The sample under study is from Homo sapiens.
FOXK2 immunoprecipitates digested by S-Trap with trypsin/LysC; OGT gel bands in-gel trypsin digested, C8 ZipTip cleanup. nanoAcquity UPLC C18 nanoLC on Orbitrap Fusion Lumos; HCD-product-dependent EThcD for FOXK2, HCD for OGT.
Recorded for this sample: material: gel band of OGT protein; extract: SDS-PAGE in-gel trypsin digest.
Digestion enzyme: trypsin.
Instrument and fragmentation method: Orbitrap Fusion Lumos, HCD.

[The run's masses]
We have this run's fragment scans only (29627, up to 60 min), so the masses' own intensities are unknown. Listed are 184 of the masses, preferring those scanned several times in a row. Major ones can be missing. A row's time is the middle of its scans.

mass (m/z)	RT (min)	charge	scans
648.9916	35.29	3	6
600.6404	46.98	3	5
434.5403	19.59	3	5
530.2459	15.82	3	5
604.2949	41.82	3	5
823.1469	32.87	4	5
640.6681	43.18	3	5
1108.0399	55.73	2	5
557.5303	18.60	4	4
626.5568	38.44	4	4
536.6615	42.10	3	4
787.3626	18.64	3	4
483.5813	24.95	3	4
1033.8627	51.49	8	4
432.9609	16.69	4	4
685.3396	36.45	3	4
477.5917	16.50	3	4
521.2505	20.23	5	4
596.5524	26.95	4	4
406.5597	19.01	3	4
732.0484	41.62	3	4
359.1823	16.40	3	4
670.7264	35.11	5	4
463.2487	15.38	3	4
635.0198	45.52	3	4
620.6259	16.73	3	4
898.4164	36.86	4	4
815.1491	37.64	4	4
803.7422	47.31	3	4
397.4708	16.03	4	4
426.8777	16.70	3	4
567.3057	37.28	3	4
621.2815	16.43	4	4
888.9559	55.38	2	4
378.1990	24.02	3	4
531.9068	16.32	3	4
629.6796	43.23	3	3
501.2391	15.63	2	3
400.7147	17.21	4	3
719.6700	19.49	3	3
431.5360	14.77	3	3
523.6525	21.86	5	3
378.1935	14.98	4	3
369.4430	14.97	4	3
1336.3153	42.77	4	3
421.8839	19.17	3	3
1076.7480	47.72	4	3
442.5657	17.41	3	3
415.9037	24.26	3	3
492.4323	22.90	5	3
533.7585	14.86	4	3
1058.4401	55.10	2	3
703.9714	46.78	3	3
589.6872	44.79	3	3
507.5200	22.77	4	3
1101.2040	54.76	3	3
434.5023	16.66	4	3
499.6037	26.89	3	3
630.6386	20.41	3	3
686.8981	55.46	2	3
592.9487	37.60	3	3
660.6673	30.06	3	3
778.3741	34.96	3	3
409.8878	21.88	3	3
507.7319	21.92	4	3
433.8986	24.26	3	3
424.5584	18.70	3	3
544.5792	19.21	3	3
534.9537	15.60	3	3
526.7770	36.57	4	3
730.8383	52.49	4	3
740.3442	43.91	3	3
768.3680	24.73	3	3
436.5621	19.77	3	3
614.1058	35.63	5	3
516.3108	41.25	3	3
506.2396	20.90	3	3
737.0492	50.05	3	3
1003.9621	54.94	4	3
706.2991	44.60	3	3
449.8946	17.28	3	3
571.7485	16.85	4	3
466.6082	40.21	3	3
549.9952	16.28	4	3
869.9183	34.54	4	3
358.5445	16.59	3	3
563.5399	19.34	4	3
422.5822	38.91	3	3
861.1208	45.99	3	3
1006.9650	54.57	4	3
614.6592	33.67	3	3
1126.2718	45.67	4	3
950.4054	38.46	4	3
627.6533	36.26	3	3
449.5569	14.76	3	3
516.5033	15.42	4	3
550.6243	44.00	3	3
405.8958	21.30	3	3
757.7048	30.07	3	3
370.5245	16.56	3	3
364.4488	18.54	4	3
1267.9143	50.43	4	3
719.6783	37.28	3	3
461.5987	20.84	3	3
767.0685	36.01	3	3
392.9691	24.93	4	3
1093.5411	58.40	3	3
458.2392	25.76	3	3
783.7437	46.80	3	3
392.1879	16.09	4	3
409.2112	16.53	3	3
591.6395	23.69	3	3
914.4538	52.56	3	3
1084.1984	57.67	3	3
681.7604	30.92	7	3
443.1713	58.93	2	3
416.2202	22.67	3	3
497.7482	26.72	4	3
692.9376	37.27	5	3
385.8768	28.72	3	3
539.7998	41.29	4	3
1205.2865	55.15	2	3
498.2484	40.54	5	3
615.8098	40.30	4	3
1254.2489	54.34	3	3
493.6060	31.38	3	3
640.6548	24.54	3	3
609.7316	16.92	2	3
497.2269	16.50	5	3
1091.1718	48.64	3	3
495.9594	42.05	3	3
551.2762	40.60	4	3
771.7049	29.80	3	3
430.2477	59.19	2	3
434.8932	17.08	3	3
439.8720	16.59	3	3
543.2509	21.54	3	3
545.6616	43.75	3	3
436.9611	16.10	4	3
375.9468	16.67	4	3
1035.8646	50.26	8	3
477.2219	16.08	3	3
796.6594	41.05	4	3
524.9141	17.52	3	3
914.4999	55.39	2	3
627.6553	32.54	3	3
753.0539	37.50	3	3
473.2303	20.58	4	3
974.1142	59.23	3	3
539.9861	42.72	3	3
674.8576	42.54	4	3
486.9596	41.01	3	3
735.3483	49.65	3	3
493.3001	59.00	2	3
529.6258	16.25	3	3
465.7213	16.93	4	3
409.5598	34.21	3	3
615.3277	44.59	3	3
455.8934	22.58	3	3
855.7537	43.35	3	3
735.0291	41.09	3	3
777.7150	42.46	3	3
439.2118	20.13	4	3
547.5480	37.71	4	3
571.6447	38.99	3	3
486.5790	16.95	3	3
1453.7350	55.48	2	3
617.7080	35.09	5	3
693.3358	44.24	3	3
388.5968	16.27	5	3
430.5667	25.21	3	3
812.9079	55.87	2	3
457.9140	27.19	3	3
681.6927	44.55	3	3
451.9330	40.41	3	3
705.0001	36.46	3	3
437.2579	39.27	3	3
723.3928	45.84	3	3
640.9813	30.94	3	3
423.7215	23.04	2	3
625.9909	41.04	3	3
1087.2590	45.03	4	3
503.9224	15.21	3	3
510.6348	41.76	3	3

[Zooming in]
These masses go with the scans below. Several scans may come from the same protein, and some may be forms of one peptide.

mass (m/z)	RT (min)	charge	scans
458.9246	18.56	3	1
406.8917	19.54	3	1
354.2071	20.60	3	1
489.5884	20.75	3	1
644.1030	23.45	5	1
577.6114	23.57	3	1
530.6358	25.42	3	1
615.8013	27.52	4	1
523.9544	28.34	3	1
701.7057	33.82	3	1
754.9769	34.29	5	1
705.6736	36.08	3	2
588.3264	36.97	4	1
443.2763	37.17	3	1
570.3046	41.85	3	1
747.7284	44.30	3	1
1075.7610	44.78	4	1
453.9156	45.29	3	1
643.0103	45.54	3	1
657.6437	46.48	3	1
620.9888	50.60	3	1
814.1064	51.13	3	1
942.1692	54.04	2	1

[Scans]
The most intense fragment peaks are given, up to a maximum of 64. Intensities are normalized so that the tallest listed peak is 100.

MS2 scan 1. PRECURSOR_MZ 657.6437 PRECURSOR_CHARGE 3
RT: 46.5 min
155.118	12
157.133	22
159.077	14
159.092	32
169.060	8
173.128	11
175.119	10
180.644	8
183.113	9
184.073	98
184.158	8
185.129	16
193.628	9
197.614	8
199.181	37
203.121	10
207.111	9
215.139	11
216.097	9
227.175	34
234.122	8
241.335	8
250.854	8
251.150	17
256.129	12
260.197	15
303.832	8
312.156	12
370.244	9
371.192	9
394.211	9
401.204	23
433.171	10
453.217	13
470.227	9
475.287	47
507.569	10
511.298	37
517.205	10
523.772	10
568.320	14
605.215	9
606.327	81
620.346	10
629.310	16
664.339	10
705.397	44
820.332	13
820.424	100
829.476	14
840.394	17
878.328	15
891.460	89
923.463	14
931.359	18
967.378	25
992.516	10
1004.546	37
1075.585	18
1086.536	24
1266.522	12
Peak assignments:
260.197 → y2 +LK
475.287 → y4 +SQ
606.327 → y5 +M
705.397 → y6 +V
820.424 → y7 +D
891.460 → y8 +A
1004.546 → y9 +L
1075.585 → y10 +A
967.378 → b9
1266.522 → b12 +LAD
370.244 → y3-H2O
169.060 → b2-H2O
433.171 → b4-H2O
605.215 → b6-H2O
878.328 → b8-H2O
159.077 → a2
157.133 → int AL-CO
185.129 → int AL
216.097 → int SQ
371.192 → int ALAD
159.092 → imm. W
Best match: EGTYDGSWALADVMSQLK [very likely]
Source protein: Probable ATP-dependent RNA helicase DDX27 (DDX27, Q96GQ7)

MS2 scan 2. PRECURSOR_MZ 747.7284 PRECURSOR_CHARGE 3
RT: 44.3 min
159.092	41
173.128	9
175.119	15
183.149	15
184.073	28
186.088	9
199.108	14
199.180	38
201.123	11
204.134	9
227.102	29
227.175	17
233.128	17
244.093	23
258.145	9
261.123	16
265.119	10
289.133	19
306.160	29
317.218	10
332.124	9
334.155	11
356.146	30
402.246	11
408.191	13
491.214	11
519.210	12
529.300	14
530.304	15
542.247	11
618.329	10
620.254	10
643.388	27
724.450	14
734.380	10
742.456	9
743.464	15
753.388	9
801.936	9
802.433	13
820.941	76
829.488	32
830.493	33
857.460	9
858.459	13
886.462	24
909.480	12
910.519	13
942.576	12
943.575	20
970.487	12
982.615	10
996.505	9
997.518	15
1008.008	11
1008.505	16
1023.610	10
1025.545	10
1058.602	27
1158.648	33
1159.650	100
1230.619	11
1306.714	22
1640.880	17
Peak assignments:
204.134 → y2 +GK
317.218 → y3 +L
529.300 → y5 +PD
858.459 → y8 +ELS
1640.880 → y15
820.941 → y15^2
886.462 → y16^2 +M
1008.008 → y18^2 +DQ
227.175 → b2 +LL
199.180 → a2
1008.505 → y18^2+i
Best match: LLDQMPSLEDLKELSPDLGK [very likely]
Source protein: E3 ISG15--protein ligase HERC5 (HERC5, Q9UII4)

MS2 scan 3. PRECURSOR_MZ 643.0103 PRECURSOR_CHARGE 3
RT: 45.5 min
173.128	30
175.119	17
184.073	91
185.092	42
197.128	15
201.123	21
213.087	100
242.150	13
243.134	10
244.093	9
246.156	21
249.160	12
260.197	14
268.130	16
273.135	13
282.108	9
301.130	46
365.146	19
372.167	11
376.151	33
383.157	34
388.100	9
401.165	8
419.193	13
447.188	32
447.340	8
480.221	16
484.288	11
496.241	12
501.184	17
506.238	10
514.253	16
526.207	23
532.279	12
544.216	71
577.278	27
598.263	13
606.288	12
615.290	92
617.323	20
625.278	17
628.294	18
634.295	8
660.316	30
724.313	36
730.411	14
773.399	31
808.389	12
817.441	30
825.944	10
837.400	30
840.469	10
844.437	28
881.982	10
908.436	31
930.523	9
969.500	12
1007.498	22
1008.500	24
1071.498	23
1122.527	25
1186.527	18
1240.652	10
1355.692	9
Peak assignments:
175.119 → y1 +R
246.156 → y2 +A
617.323 → y5 +ELE
730.411 → y6 +L
817.441 → y7 +S
930.523 → y8 +L
242.150 → b2 +QL
628.294 → b5 +EQE
Best match: QLEQELQQLSLELEAR [very likely]
Source protein: Leucine zipper putative tumor suppressor 2 (LZTS2, Q9BRK4)

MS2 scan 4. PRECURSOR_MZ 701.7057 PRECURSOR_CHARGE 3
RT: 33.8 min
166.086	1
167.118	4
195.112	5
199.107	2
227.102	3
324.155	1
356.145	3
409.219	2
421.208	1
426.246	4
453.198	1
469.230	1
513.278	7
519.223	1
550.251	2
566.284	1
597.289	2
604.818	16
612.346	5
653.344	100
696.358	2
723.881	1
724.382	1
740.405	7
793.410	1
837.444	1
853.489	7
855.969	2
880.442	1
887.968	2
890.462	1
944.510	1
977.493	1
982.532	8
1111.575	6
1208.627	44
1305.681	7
Peak assignments:
723.881 → y13^2
837.444 → y15^2 +NI
887.968 → y16^2 +T
944.510 → y17^2 +L
855.969 → y16-CH4SO^2
1111.575 → b10-NH3
724.382 → y13^2+i
Best match: NTLTNIAM(ox)RPGLEGYALPR [toss-up]
Source protein: DNA replication licensing factor MCM5 (MCM5, P33992), if the peptide is right

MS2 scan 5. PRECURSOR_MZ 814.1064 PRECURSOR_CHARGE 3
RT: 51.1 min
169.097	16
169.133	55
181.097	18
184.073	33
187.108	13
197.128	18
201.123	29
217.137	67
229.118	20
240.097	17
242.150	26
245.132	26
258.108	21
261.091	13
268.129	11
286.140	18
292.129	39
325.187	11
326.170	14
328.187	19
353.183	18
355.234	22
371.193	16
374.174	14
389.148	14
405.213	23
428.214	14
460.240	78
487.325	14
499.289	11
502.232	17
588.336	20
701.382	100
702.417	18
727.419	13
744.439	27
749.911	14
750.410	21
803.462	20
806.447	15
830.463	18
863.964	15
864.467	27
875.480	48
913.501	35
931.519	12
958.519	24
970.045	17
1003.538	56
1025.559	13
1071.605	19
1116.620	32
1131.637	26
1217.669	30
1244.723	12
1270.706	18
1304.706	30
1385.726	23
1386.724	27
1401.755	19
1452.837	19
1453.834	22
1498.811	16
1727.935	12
Peak assignments:
460.240 → y4
588.336 → y5 +K
830.463 → y7 +EL
958.519 → y8 +Q
1071.605 → y9 +L
1270.706 → y11 +AQ
1385.726 → y12 +D
1498.811 → y13 +L
749.911 → y13^2
806.447 → y14^2 +I
863.964 → y15^2 +D
913.501 → y16^2 +V
970.045 → y17^2 +L
245.132 → b2 +LM
374.174 → b3 +E
502.232 → b4 +Q
1025.559 → y18-NH3^2
217.137 → a2
328.187 → int LVD
353.183 → int EQL-H2O
371.193 → int EQL
389.148 → int MEQ
428.214 → int LDAQ
499.289 → int QELK
750.410 → y13^2+i
864.467 → y15^2+i
1386.724 → y12+i
Best match: LMEQLVDILDAQLQELKPSEK [near certain]
Source protein: Adhesion G protein-coupled receptor L2 (ADGRL2, O95490)

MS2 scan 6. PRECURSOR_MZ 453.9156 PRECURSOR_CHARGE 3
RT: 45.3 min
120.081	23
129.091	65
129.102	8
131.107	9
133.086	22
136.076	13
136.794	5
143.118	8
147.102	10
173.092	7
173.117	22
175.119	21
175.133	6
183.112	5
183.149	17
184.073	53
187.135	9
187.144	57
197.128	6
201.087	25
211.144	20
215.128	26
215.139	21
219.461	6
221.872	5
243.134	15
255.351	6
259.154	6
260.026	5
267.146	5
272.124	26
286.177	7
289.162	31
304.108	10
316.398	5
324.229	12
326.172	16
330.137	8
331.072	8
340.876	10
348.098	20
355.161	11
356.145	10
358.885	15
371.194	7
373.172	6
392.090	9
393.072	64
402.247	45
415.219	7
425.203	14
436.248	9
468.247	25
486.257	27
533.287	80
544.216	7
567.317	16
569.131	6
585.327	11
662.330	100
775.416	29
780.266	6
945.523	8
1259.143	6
Peak assignments:
175.119 → y1 +R
662.330 → y5
775.416 → y6 +L
945.523 → y8 +AV
286.177 → b3 +VSV
415.219 → b4 +E
486.257 → b5 +A
585.327 → b6 +V
468.247 → b5-H2O
567.317 → b6-H2O
Best match: VSVEAVLPM(ox)DKR [near certain]
Source protein: Phosphatidylinositol N-acetylglucosaminyltransferase subunit A (PIGA, P37287)

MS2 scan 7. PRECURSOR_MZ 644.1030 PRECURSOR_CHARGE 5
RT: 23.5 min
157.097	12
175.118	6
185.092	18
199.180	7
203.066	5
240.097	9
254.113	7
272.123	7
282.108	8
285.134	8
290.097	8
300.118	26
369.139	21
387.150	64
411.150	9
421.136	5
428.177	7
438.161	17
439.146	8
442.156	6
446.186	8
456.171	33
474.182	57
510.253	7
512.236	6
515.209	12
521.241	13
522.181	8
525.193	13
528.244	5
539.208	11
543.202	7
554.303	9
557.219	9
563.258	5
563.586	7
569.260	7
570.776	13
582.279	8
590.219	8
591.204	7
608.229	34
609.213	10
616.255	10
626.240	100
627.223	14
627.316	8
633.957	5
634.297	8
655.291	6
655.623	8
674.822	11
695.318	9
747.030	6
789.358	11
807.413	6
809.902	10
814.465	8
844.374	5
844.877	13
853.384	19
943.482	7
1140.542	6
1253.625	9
Peak assignments:
175.118 → y1 +R
554.303 → y5
510.253 → y10^2
582.279 → y12^2 +SG
655.291 → y19^3
521.241 → b9^2
1140.542 → b10 +V
570.776 → b10^2
1253.625 → b11 +L
627.316 → b11^2
512.236 → b9-H2O^2
655.623 → y19^3+i
Best match: AHREM(ox)LESAVLPPEDM(ox)SQSGPSGSHPQGPR [toss-up]
Source protein: Ribosomal RNA processing protein 1 homolog B (RRP1B, Q14684), if the peptide is right

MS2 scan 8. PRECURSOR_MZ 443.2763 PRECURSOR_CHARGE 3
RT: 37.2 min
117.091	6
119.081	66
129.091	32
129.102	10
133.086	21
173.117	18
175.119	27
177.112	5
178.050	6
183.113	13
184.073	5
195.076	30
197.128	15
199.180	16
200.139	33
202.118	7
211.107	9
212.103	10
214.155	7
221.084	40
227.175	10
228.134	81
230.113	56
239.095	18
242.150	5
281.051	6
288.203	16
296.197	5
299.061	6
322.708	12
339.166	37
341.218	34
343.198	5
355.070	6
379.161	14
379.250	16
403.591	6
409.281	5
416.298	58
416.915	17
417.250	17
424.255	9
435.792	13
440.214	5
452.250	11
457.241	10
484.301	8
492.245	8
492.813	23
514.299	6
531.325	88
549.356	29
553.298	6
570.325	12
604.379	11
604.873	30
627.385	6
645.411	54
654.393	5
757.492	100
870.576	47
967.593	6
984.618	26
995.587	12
Peak assignments: no assignments
Best match: unidentified
Several fragments fit a peptide of similar m/z: TQLNLLLDKLR [z=3] - y1 175.119, b2 230.113, y2 288.203, b3 343.198, y3 416.298, b4 457.241, y4 531.325, b5 570.325, y6 757.492, y7 870.576, y8 984.618

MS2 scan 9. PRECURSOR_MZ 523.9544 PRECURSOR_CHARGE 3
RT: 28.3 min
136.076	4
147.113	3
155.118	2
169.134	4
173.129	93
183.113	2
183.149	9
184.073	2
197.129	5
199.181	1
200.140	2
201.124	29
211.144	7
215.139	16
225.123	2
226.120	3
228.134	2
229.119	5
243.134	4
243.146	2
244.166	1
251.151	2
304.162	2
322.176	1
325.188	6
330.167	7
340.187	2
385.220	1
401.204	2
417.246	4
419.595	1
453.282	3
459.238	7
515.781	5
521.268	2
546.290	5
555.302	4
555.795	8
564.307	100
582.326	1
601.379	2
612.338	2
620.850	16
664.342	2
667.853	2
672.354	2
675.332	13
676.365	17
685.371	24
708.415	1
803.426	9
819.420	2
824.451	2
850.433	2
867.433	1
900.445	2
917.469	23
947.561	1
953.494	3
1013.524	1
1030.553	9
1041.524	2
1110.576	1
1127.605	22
Peak assignments:
304.162 → y2 +ER
417.246 → y3 +I
546.290 → y4 +E
675.332 → y5 +E
803.426 → y6 +K
917.469 → y7 +N
459.238 → y7^2
1030.553 → y8 +L
515.781 → y8^2
1127.605 → y9 +P
564.307 → y9^2
620.850 → y10^2 +L
685.371 → y11^2 +E
201.124 → b2 +TV
330.167 → b3 +E
900.445 → y7-NH3
1013.524 → y8-NH3
1110.576 → y9-NH3
555.302 → y9-H2O^2
555.795 → y9-NH3^2
612.338 → y10-NH3^2
676.365 → y11-H2O^2
183.113 → b2-H2O
173.129 → a2
183.149 → int LP-CO
200.140 → int LN-CO
211.144 → int LP
215.139 → int EL-CO
225.123 → int EL-H2O
228.134 → int LN
229.119 → int VE
243.134 → int EL
243.146 → int NK
322.176 → int ELP-H2O
325.188 → int PLN
340.187 → int ELP
453.282 → int PLNK
582.326 → int PLNKE
Best match: TVELPLNKEEIER [near certain]
Source protein: U3 small nucleolar RNA-associated protein 14 homolog A (UTP14A, Q9BVJ6)

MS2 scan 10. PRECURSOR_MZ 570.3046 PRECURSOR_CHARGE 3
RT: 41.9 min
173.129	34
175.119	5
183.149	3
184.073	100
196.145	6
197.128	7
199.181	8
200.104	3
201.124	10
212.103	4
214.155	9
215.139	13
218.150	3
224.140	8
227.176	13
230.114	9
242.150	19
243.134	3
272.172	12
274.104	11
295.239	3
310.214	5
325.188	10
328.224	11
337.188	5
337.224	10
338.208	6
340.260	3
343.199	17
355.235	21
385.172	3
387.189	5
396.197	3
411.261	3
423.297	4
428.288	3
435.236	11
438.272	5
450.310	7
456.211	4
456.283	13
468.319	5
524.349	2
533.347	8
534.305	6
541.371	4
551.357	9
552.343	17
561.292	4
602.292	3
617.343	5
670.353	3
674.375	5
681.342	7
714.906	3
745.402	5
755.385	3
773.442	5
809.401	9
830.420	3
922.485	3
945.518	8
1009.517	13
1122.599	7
Peak assignments:
175.119 → y1 +R
272.172 → y2 +P
435.236 → y3 +Y
534.305 → y4 +V
681.342 → y5 +M(ox)
809.401 → y6 +Q
922.485 → y7 +L
1009.517 → y8 +S
1122.599 → y9 +I
201.124 → b2 +SL
617.343 → y5-CH4SO
745.402 → y6-CH4SO
945.518 → y8-CH4SO
385.172 → b4-H2O
456.211 → b5-H2O
173.129 → a2
274.104 → int SDA
387.189 → int LSDA
Best match: SLSDALISLQM(ox)VYPR [near certain]
Source protein: Nck-associated protein 1 (NCKAP1, Q9Y2A7)

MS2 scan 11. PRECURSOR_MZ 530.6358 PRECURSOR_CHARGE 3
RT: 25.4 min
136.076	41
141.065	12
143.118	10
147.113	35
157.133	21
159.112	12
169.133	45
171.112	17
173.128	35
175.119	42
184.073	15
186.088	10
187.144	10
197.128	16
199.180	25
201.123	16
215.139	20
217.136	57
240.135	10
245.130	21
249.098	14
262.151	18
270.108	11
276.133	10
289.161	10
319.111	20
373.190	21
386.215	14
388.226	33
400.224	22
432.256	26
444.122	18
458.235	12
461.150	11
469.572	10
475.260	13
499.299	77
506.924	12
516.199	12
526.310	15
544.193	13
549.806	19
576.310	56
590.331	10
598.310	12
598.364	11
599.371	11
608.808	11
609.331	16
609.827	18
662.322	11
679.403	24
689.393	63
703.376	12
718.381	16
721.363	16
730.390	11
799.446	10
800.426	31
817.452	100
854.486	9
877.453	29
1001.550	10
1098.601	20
Peak assignments:
175.119 → y1 +R
526.310 → y4 +HLT
854.486 → y7 +VTQ
1001.550 → y8 +F
1098.601 → y9 +P
549.806 → y9^2
609.331 → y10-H2O^2
609.827 → y10-NH3^2
730.390 → y12-NH3^2
199.180 → a2
Best match: LLQHPFVTQHLTR [very likely]
Source protein: Mitogen-activated protein kinase kinase kinase kinase 3 (MAP4K3, Q8IVH8)

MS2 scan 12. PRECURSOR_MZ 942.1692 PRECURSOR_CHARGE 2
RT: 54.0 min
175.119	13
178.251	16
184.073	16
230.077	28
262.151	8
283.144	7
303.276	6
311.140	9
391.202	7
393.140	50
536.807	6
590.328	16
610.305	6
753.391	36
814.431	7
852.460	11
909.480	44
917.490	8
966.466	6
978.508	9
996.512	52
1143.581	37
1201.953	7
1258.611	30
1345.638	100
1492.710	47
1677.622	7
Peak assignments: no assignments
Best match: no confident match

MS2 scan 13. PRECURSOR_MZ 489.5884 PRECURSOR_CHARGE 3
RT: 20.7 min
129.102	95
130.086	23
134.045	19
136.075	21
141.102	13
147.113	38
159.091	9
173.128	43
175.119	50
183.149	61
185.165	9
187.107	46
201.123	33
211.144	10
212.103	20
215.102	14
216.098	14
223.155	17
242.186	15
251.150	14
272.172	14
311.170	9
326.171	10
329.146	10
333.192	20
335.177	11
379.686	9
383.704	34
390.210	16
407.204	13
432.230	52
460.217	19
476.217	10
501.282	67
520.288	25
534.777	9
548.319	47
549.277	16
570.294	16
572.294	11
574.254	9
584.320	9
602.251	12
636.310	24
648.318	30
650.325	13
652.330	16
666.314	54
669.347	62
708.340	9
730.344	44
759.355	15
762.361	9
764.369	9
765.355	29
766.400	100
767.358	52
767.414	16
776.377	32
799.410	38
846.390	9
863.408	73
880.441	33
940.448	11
Peak assignments:
175.119 → y1 +R
570.294 → y11^2
215.102 → b2 +DV
776.377 → b7
187.107 → a2
136.075 → imm. Y
Best match: DVLEVYGTGVASTR [very likely]
Source protein: Serine palmitoyltransferase 3 (SPTLC3, Q9NUV7)

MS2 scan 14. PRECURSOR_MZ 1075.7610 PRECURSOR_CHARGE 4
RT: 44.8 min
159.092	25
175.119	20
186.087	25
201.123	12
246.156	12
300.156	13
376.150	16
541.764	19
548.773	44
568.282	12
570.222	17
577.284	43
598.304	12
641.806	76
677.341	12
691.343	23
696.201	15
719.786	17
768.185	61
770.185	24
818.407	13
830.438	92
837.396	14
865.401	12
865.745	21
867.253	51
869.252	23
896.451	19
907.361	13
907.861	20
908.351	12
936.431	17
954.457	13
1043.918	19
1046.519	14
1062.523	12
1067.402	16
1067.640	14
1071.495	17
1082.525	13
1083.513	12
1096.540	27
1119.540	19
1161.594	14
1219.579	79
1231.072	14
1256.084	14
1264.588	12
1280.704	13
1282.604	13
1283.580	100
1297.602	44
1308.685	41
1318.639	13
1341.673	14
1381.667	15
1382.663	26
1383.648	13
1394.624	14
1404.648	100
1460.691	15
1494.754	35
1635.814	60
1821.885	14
Peak assignments:
1635.814 → y14
818.407 → y14^2
1821.885 → y15 +W
1297.602 → y22^2
865.401 → y22^3
954.457 → b9
1082.525 → b10 +Q
541.764 → b10^2
577.284 → b11^2 +A
1282.604 → b12 +E
641.806 → b12^2
1381.667 → b13 +V
691.343 → b13^2
1494.754 → b14 +I
1394.624 → y24-H2O^2
568.282 → b11-H2O^2
1264.588 → b12-H2O
1231.072 → b23-H2O^2
1071.495 → prec-NH3^4
300.156 → int AEV
570.222 → int PDPME
159.092 → imm. W
Best match: ADPGRQESLQAEVIPDPMEGEQTWPTEEELSEAKDFLK [very likely]
Source protein: Pre-rRNA-processing protein TSR1 homolog (TSR1, Q2NL82)

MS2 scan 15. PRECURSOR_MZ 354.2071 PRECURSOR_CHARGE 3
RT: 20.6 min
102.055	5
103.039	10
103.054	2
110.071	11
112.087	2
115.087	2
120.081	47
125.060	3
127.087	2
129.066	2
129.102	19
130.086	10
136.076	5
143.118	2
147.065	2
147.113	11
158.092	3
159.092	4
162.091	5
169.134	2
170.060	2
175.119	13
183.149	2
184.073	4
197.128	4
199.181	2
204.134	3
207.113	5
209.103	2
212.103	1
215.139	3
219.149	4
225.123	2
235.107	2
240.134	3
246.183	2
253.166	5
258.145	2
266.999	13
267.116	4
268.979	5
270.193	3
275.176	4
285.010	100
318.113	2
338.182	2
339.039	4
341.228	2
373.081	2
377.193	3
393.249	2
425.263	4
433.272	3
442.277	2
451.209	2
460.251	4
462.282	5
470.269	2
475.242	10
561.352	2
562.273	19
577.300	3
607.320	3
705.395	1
Peak assignments:
147.113 → y1 +K
462.282 → y4 +AMI
577.300 → y5 +D
705.395 → y6 +K
129.102 → y1-H2O
130.086 → y1-NH3
199.181 → a2
102.055 → imm. E
Best match: IIEKDAMIK [very likely]
Source protein: Angiomotin (AMOT, Q4VCS5) (or a close relative)

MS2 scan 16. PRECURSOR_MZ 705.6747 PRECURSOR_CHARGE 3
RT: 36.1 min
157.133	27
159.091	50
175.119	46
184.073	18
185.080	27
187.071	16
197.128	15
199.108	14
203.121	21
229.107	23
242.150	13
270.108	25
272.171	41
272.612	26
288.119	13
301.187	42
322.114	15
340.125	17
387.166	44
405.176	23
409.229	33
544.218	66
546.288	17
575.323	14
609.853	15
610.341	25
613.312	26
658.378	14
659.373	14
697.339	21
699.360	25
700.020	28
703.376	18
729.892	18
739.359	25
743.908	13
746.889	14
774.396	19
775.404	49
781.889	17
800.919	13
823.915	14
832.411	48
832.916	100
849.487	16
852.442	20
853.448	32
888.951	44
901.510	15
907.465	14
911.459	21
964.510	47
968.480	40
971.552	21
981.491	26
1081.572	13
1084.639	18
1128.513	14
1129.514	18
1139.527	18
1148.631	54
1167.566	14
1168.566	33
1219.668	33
Against scan 1, this peptide measures about 144.09 Da heavier. Shifted by that mass: scan 1's y6 to 849.487 (y7 here), y7 to 964.510 (y8 here), y9 to 1148.631 (y10 here), y10 to 1219.668 (y11 here).
Peak assignments:
849.487 → y7
964.510 → y8 +D
1148.631 → y10 +LA
1219.668 → y11 +A
610.341 → y11^2
703.376 → y12^2 +W
746.889 → y13^2 +S
775.404 → y14^2 +G
832.916 → y15^2 +D
187.071 → b2 +EG
288.119 → b3 +T
971.552 → y9-CH4SO
1084.639 → y10-CH4SO
800.919 → y15-CH4SO^2
823.915 → y15-H2O^2
270.108 → b3-H2O
159.091 → imm. W
Best match: EGTYDGSWALADVM(ox)SQLKK [near certain]
Source protein: Probable ATP-dependent RNA helicase DDX27 (DDX27, Q96GQ7)

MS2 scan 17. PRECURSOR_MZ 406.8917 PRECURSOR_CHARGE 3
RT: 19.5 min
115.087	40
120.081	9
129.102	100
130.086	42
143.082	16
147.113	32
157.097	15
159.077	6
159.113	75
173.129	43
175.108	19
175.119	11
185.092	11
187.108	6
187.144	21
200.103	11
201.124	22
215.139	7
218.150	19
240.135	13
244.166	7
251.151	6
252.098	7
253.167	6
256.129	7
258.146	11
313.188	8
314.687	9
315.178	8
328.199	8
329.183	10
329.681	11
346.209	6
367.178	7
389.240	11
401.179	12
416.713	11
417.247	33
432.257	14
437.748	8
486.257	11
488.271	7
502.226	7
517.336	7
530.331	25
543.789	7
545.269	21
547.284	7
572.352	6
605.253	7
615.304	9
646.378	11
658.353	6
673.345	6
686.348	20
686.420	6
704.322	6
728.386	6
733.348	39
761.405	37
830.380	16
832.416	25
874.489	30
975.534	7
Peak assignments:
147.113 → y1 +K
389.240 → y3 +IE
517.336 → y4 +K
646.378 → y5 +E
761.405 → y6 +D
874.489 → y7 +L
437.748 → y7^2
975.534 → y8 +T
488.271 → y8^2
143.082 → b2 +AA
129.102 → y1-H2O
130.086 → y1-NH3
258.146 → y2-H2O
314.687 → y5-H2O^2
315.178 → y5-NH3^2
115.087 → a2
486.257 → int LDEK
Best match: AATTLDEKIEK [near certain]
Source protein: Probable ATP-dependent RNA helicase DDX27 (DDX27, Q96GQ7)
Further peaks fit a co-eluting peptide: ASREEILAQAK [z=3] - b2 159.077, y2 218.150, y3 346.209, y4 417.247, y5 530.331, b6 686.348

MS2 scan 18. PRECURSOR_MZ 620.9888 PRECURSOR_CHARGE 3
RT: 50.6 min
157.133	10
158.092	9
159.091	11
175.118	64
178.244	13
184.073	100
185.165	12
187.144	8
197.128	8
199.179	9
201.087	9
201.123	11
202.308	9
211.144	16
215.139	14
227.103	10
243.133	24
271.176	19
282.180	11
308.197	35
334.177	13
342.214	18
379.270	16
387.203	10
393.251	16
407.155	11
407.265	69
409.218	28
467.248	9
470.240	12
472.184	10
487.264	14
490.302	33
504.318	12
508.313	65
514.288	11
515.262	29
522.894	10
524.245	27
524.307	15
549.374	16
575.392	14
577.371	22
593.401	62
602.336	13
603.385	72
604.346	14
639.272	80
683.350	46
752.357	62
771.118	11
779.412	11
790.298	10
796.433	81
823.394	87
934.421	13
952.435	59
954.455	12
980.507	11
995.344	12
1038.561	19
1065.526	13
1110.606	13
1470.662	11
Peak assignments:
175.118 → y1 +R
409.218 → y3 +AY
524.245 → y4 +D
639.272 → y5 +D
752.357 → y6 +I
823.394 → y7 +A
952.435 → y8 +E
1065.526 → y9 +L
515.262 → b5
683.350 → b7 +PA
796.433 → b8 +L
1038.561 → b10 +LE
158.092 → y1-NH3
934.421 → y8-H2O
779.412 → b8-NH3
487.264 → a5
282.180 → int PAL
524.307 → int PALLE
Best match: FGPNVPALLEAIDDAYR [near certain]
Source protein: Structural maintenance of chromosomes protein 6 (SMC6, Q96SB8)

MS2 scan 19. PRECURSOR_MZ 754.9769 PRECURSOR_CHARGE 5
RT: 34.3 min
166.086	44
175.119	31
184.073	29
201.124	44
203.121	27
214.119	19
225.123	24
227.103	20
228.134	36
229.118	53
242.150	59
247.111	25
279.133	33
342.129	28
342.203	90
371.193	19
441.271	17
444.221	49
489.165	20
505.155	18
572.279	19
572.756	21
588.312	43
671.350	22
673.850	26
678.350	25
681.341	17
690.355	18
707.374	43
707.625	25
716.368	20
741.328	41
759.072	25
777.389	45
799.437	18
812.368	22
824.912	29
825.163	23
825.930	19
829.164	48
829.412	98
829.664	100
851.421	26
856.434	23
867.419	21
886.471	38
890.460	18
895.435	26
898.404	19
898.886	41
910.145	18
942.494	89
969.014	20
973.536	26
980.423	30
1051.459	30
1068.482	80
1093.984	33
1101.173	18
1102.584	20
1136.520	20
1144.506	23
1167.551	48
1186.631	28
Peak assignments:
175.119 → y1 +R
444.221 → y4 +PGD
572.279 → y5 +Q
671.350 → y6 +V
799.437 → y7 +K
678.350 → y12^2
969.014 → y17^2
886.471 → y24^3
910.145 → y25^3 +A
942.494 → y26^3 +P
242.150 → b2 +LQ
371.193 → b3 +E
225.123 → b2-NH3
342.129 → int PED
489.165 → int PEDM(ox)
Best match: LQESPEDM(ox)PAGQTPHTVILFAHNDLVDKVQPGDR [very likely]
Source protein: DNA replication licensing factor MCM4 (MCM4, P33991)

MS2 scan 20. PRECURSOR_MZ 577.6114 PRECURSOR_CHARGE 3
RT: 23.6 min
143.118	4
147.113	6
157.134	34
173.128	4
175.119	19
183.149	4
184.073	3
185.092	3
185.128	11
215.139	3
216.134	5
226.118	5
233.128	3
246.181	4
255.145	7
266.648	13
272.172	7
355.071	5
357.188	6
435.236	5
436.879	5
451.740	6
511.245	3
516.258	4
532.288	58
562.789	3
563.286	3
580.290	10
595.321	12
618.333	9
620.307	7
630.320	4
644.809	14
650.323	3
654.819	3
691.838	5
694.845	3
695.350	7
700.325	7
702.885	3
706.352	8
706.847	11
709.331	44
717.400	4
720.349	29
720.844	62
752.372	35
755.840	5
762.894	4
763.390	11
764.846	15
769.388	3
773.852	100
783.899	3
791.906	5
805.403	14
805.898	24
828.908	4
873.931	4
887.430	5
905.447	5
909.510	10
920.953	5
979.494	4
Peak assignments:
175.119 → y1 +R
451.740 → y7^2
516.258 → y8^2 +E
580.290 → y9^2 +Q
644.809 → y10^2 +E
709.331 → y11^2 +E
773.852 → y12^2 +E
185.128 → b2 +AL
764.846 → y12-H2O^2
157.134 → a2
357.188 → int EAR
Best match: ALEEEQEAREELER [near certain]
Source protein: Myosin-14 (MYH14, Q7Z406)

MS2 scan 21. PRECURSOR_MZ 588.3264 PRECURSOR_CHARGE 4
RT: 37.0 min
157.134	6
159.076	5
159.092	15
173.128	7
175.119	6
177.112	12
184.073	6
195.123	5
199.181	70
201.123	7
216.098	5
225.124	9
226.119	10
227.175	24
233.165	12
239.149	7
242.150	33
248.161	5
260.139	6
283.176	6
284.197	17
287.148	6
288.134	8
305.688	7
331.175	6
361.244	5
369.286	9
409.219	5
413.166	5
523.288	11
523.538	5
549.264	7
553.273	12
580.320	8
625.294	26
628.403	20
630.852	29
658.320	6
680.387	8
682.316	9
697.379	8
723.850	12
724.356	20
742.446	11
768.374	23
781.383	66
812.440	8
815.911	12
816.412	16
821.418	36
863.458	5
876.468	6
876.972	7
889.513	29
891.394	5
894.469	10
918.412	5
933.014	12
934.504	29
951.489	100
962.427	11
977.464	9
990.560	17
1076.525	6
Peak assignments:
175.119 → y1 +R
305.688 → y5^2
630.852 → y10^2
680.387 → y11^2 +V
812.440 → y13^2 +TY
876.468 → y14^2 +Q
933.014 → y15^2 +L
697.379 → y17^3 +PQ
523.288 → y17^4
233.165 → a2
523.538 → y17^4+i
876.972 → y14^2+i
Best match: LFPQLQTYVPYRPHPPQLR [very likely]
Source protein: Pleckstrin homology domain-containing family A member 7 (PLEKHA7, Q6IQ23)

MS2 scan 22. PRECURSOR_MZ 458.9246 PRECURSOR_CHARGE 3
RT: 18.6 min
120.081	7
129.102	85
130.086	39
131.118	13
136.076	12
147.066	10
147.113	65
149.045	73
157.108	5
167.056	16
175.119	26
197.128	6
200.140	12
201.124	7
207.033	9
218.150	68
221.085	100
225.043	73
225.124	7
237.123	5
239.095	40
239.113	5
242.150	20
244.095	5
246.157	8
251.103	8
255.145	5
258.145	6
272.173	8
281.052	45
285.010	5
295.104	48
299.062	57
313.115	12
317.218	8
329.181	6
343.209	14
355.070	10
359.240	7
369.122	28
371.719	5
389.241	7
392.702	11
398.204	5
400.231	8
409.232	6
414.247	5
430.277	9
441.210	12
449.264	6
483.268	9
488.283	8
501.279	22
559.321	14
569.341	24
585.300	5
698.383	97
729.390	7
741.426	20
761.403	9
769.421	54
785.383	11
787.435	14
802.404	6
Relative to scan 17, this peptide measures about 156.10 Da heavier. The peaks in common include that scan's y1, y3 and y6.
Peak assignments:
147.113 → y1 +K
389.241 → y3 +IE
761.403 → y6 +DEK
400.231 → b4
501.279 → b5 +T
729.390 → b7 +LD
129.102 → y1-H2O
130.086 → y1-NH3
258.145 → y2-H2O
483.268 → b5-H2O
Best match: RAATTLDEKIEK [very likely]
Source protein: Probable ATP-dependent RNA helicase DDX27 (DDX27, Q96GQ7)

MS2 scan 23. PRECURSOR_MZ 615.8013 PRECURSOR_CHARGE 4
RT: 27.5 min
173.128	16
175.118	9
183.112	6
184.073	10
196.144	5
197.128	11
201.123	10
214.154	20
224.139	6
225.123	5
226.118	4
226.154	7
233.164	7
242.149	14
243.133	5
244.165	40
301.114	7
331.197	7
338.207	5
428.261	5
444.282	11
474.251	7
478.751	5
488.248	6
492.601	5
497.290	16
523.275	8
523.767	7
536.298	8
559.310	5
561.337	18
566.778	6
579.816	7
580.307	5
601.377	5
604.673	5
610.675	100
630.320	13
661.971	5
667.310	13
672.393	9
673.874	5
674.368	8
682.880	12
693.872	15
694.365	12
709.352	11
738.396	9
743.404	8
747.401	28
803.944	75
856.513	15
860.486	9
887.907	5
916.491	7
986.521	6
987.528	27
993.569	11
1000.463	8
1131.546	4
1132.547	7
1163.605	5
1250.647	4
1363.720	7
Peak assignments:
175.118 → y1 +R
887.907 → y15^2
1000.463 → y17^2 +PQ
667.310 → y17^3
201.123 → b2 +SI
183.112 → b2-H2O
173.128 → a2
Best match: SIFIPQEMHSTEDENQGTIKR [toss-up]
Source protein: Mitogen-activated protein kinase kinase kinase kinase 3 (MAP4K3, Q8IVH8), if the peptide is right
Further peaks fit a co-eluting peptide: QIIEQDKHALLDVTPK [z=3] - b2 242.149, y2 244.165, y4 444.282, y5 559.310, y6 672.393, y8 856.513, y9 993.569

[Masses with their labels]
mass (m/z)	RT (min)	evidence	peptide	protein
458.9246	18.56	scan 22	RAATTLDEKIEK	DDX27
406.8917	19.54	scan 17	AATTLDEKIEK	DDX27
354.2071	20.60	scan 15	IIEKDAMIK	AMOT (or a close relative)
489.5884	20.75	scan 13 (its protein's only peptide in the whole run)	DVLEVYGTGVASTR	SPTLC3 (rests on one peptide)
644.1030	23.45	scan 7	AHREM(ox)LESAVLPPEDM(ox)SQSGPSGSHPQGPR (uncertain)	RRP1B, if the peptide is right
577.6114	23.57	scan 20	ALEEEQEAREELER	MYH14
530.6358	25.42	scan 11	LLQHPFVTQHLTR	MAP4K3
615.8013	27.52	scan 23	SIFIPQEMHSTEDENQGTIKR (uncertain)	MAP4K3, if the peptide is right
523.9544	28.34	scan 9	TVELPLNKEEIER	UTP14A
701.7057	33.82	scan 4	NTLTNIAM(ox)RPGLEGYALPR (uncertain)	MCM5, if the peptide is right
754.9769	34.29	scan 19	LQESPEDM(ox)PAGQTPHTVILFAHNDLVDKVQPGDR	MCM4
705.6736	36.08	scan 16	EGTYDGSWALADVM(ox)SQLKK	DDX27
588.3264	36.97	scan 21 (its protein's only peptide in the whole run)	LFPQLQTYVPYRPHPPQLR	PLEKHA7 (rests on one peptide)
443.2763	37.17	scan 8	unlabelled	-
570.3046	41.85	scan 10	SLSDALISLQM(ox)VYPR	NCKAP1
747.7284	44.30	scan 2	LLDQMPSLEDLKELSPDLGK	HERC5
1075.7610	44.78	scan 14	ADPGRQESLQAEVIPDPMEGEQTWPTEEELSEAKDFLK	TSR1
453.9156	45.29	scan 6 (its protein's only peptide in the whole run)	VSVEAVLPM(ox)DKR	PIGA (rests on one peptide)
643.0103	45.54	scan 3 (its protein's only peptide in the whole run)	QLEQELQQLSLELEAR	LZTS2 (rests on one peptide)
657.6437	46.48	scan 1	EGTYDGSWALADVMSQLK	DDX27
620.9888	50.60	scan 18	FGPNVPALLEAIDDAYR	SMC6
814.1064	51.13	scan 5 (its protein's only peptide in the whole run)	LMEQLVDILDAQLQELKPSEK	ADGRL2 (rests on one peptide)
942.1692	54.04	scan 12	unlabelled	-

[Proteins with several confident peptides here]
- Scans 1, 16, 17 and 22: 4 peptides of Probable ATP-dependent RNA helicase DDX27 (DDX27, Q96GQ7). These scans cover residues 61-79 and 81-92 of its 765 residues.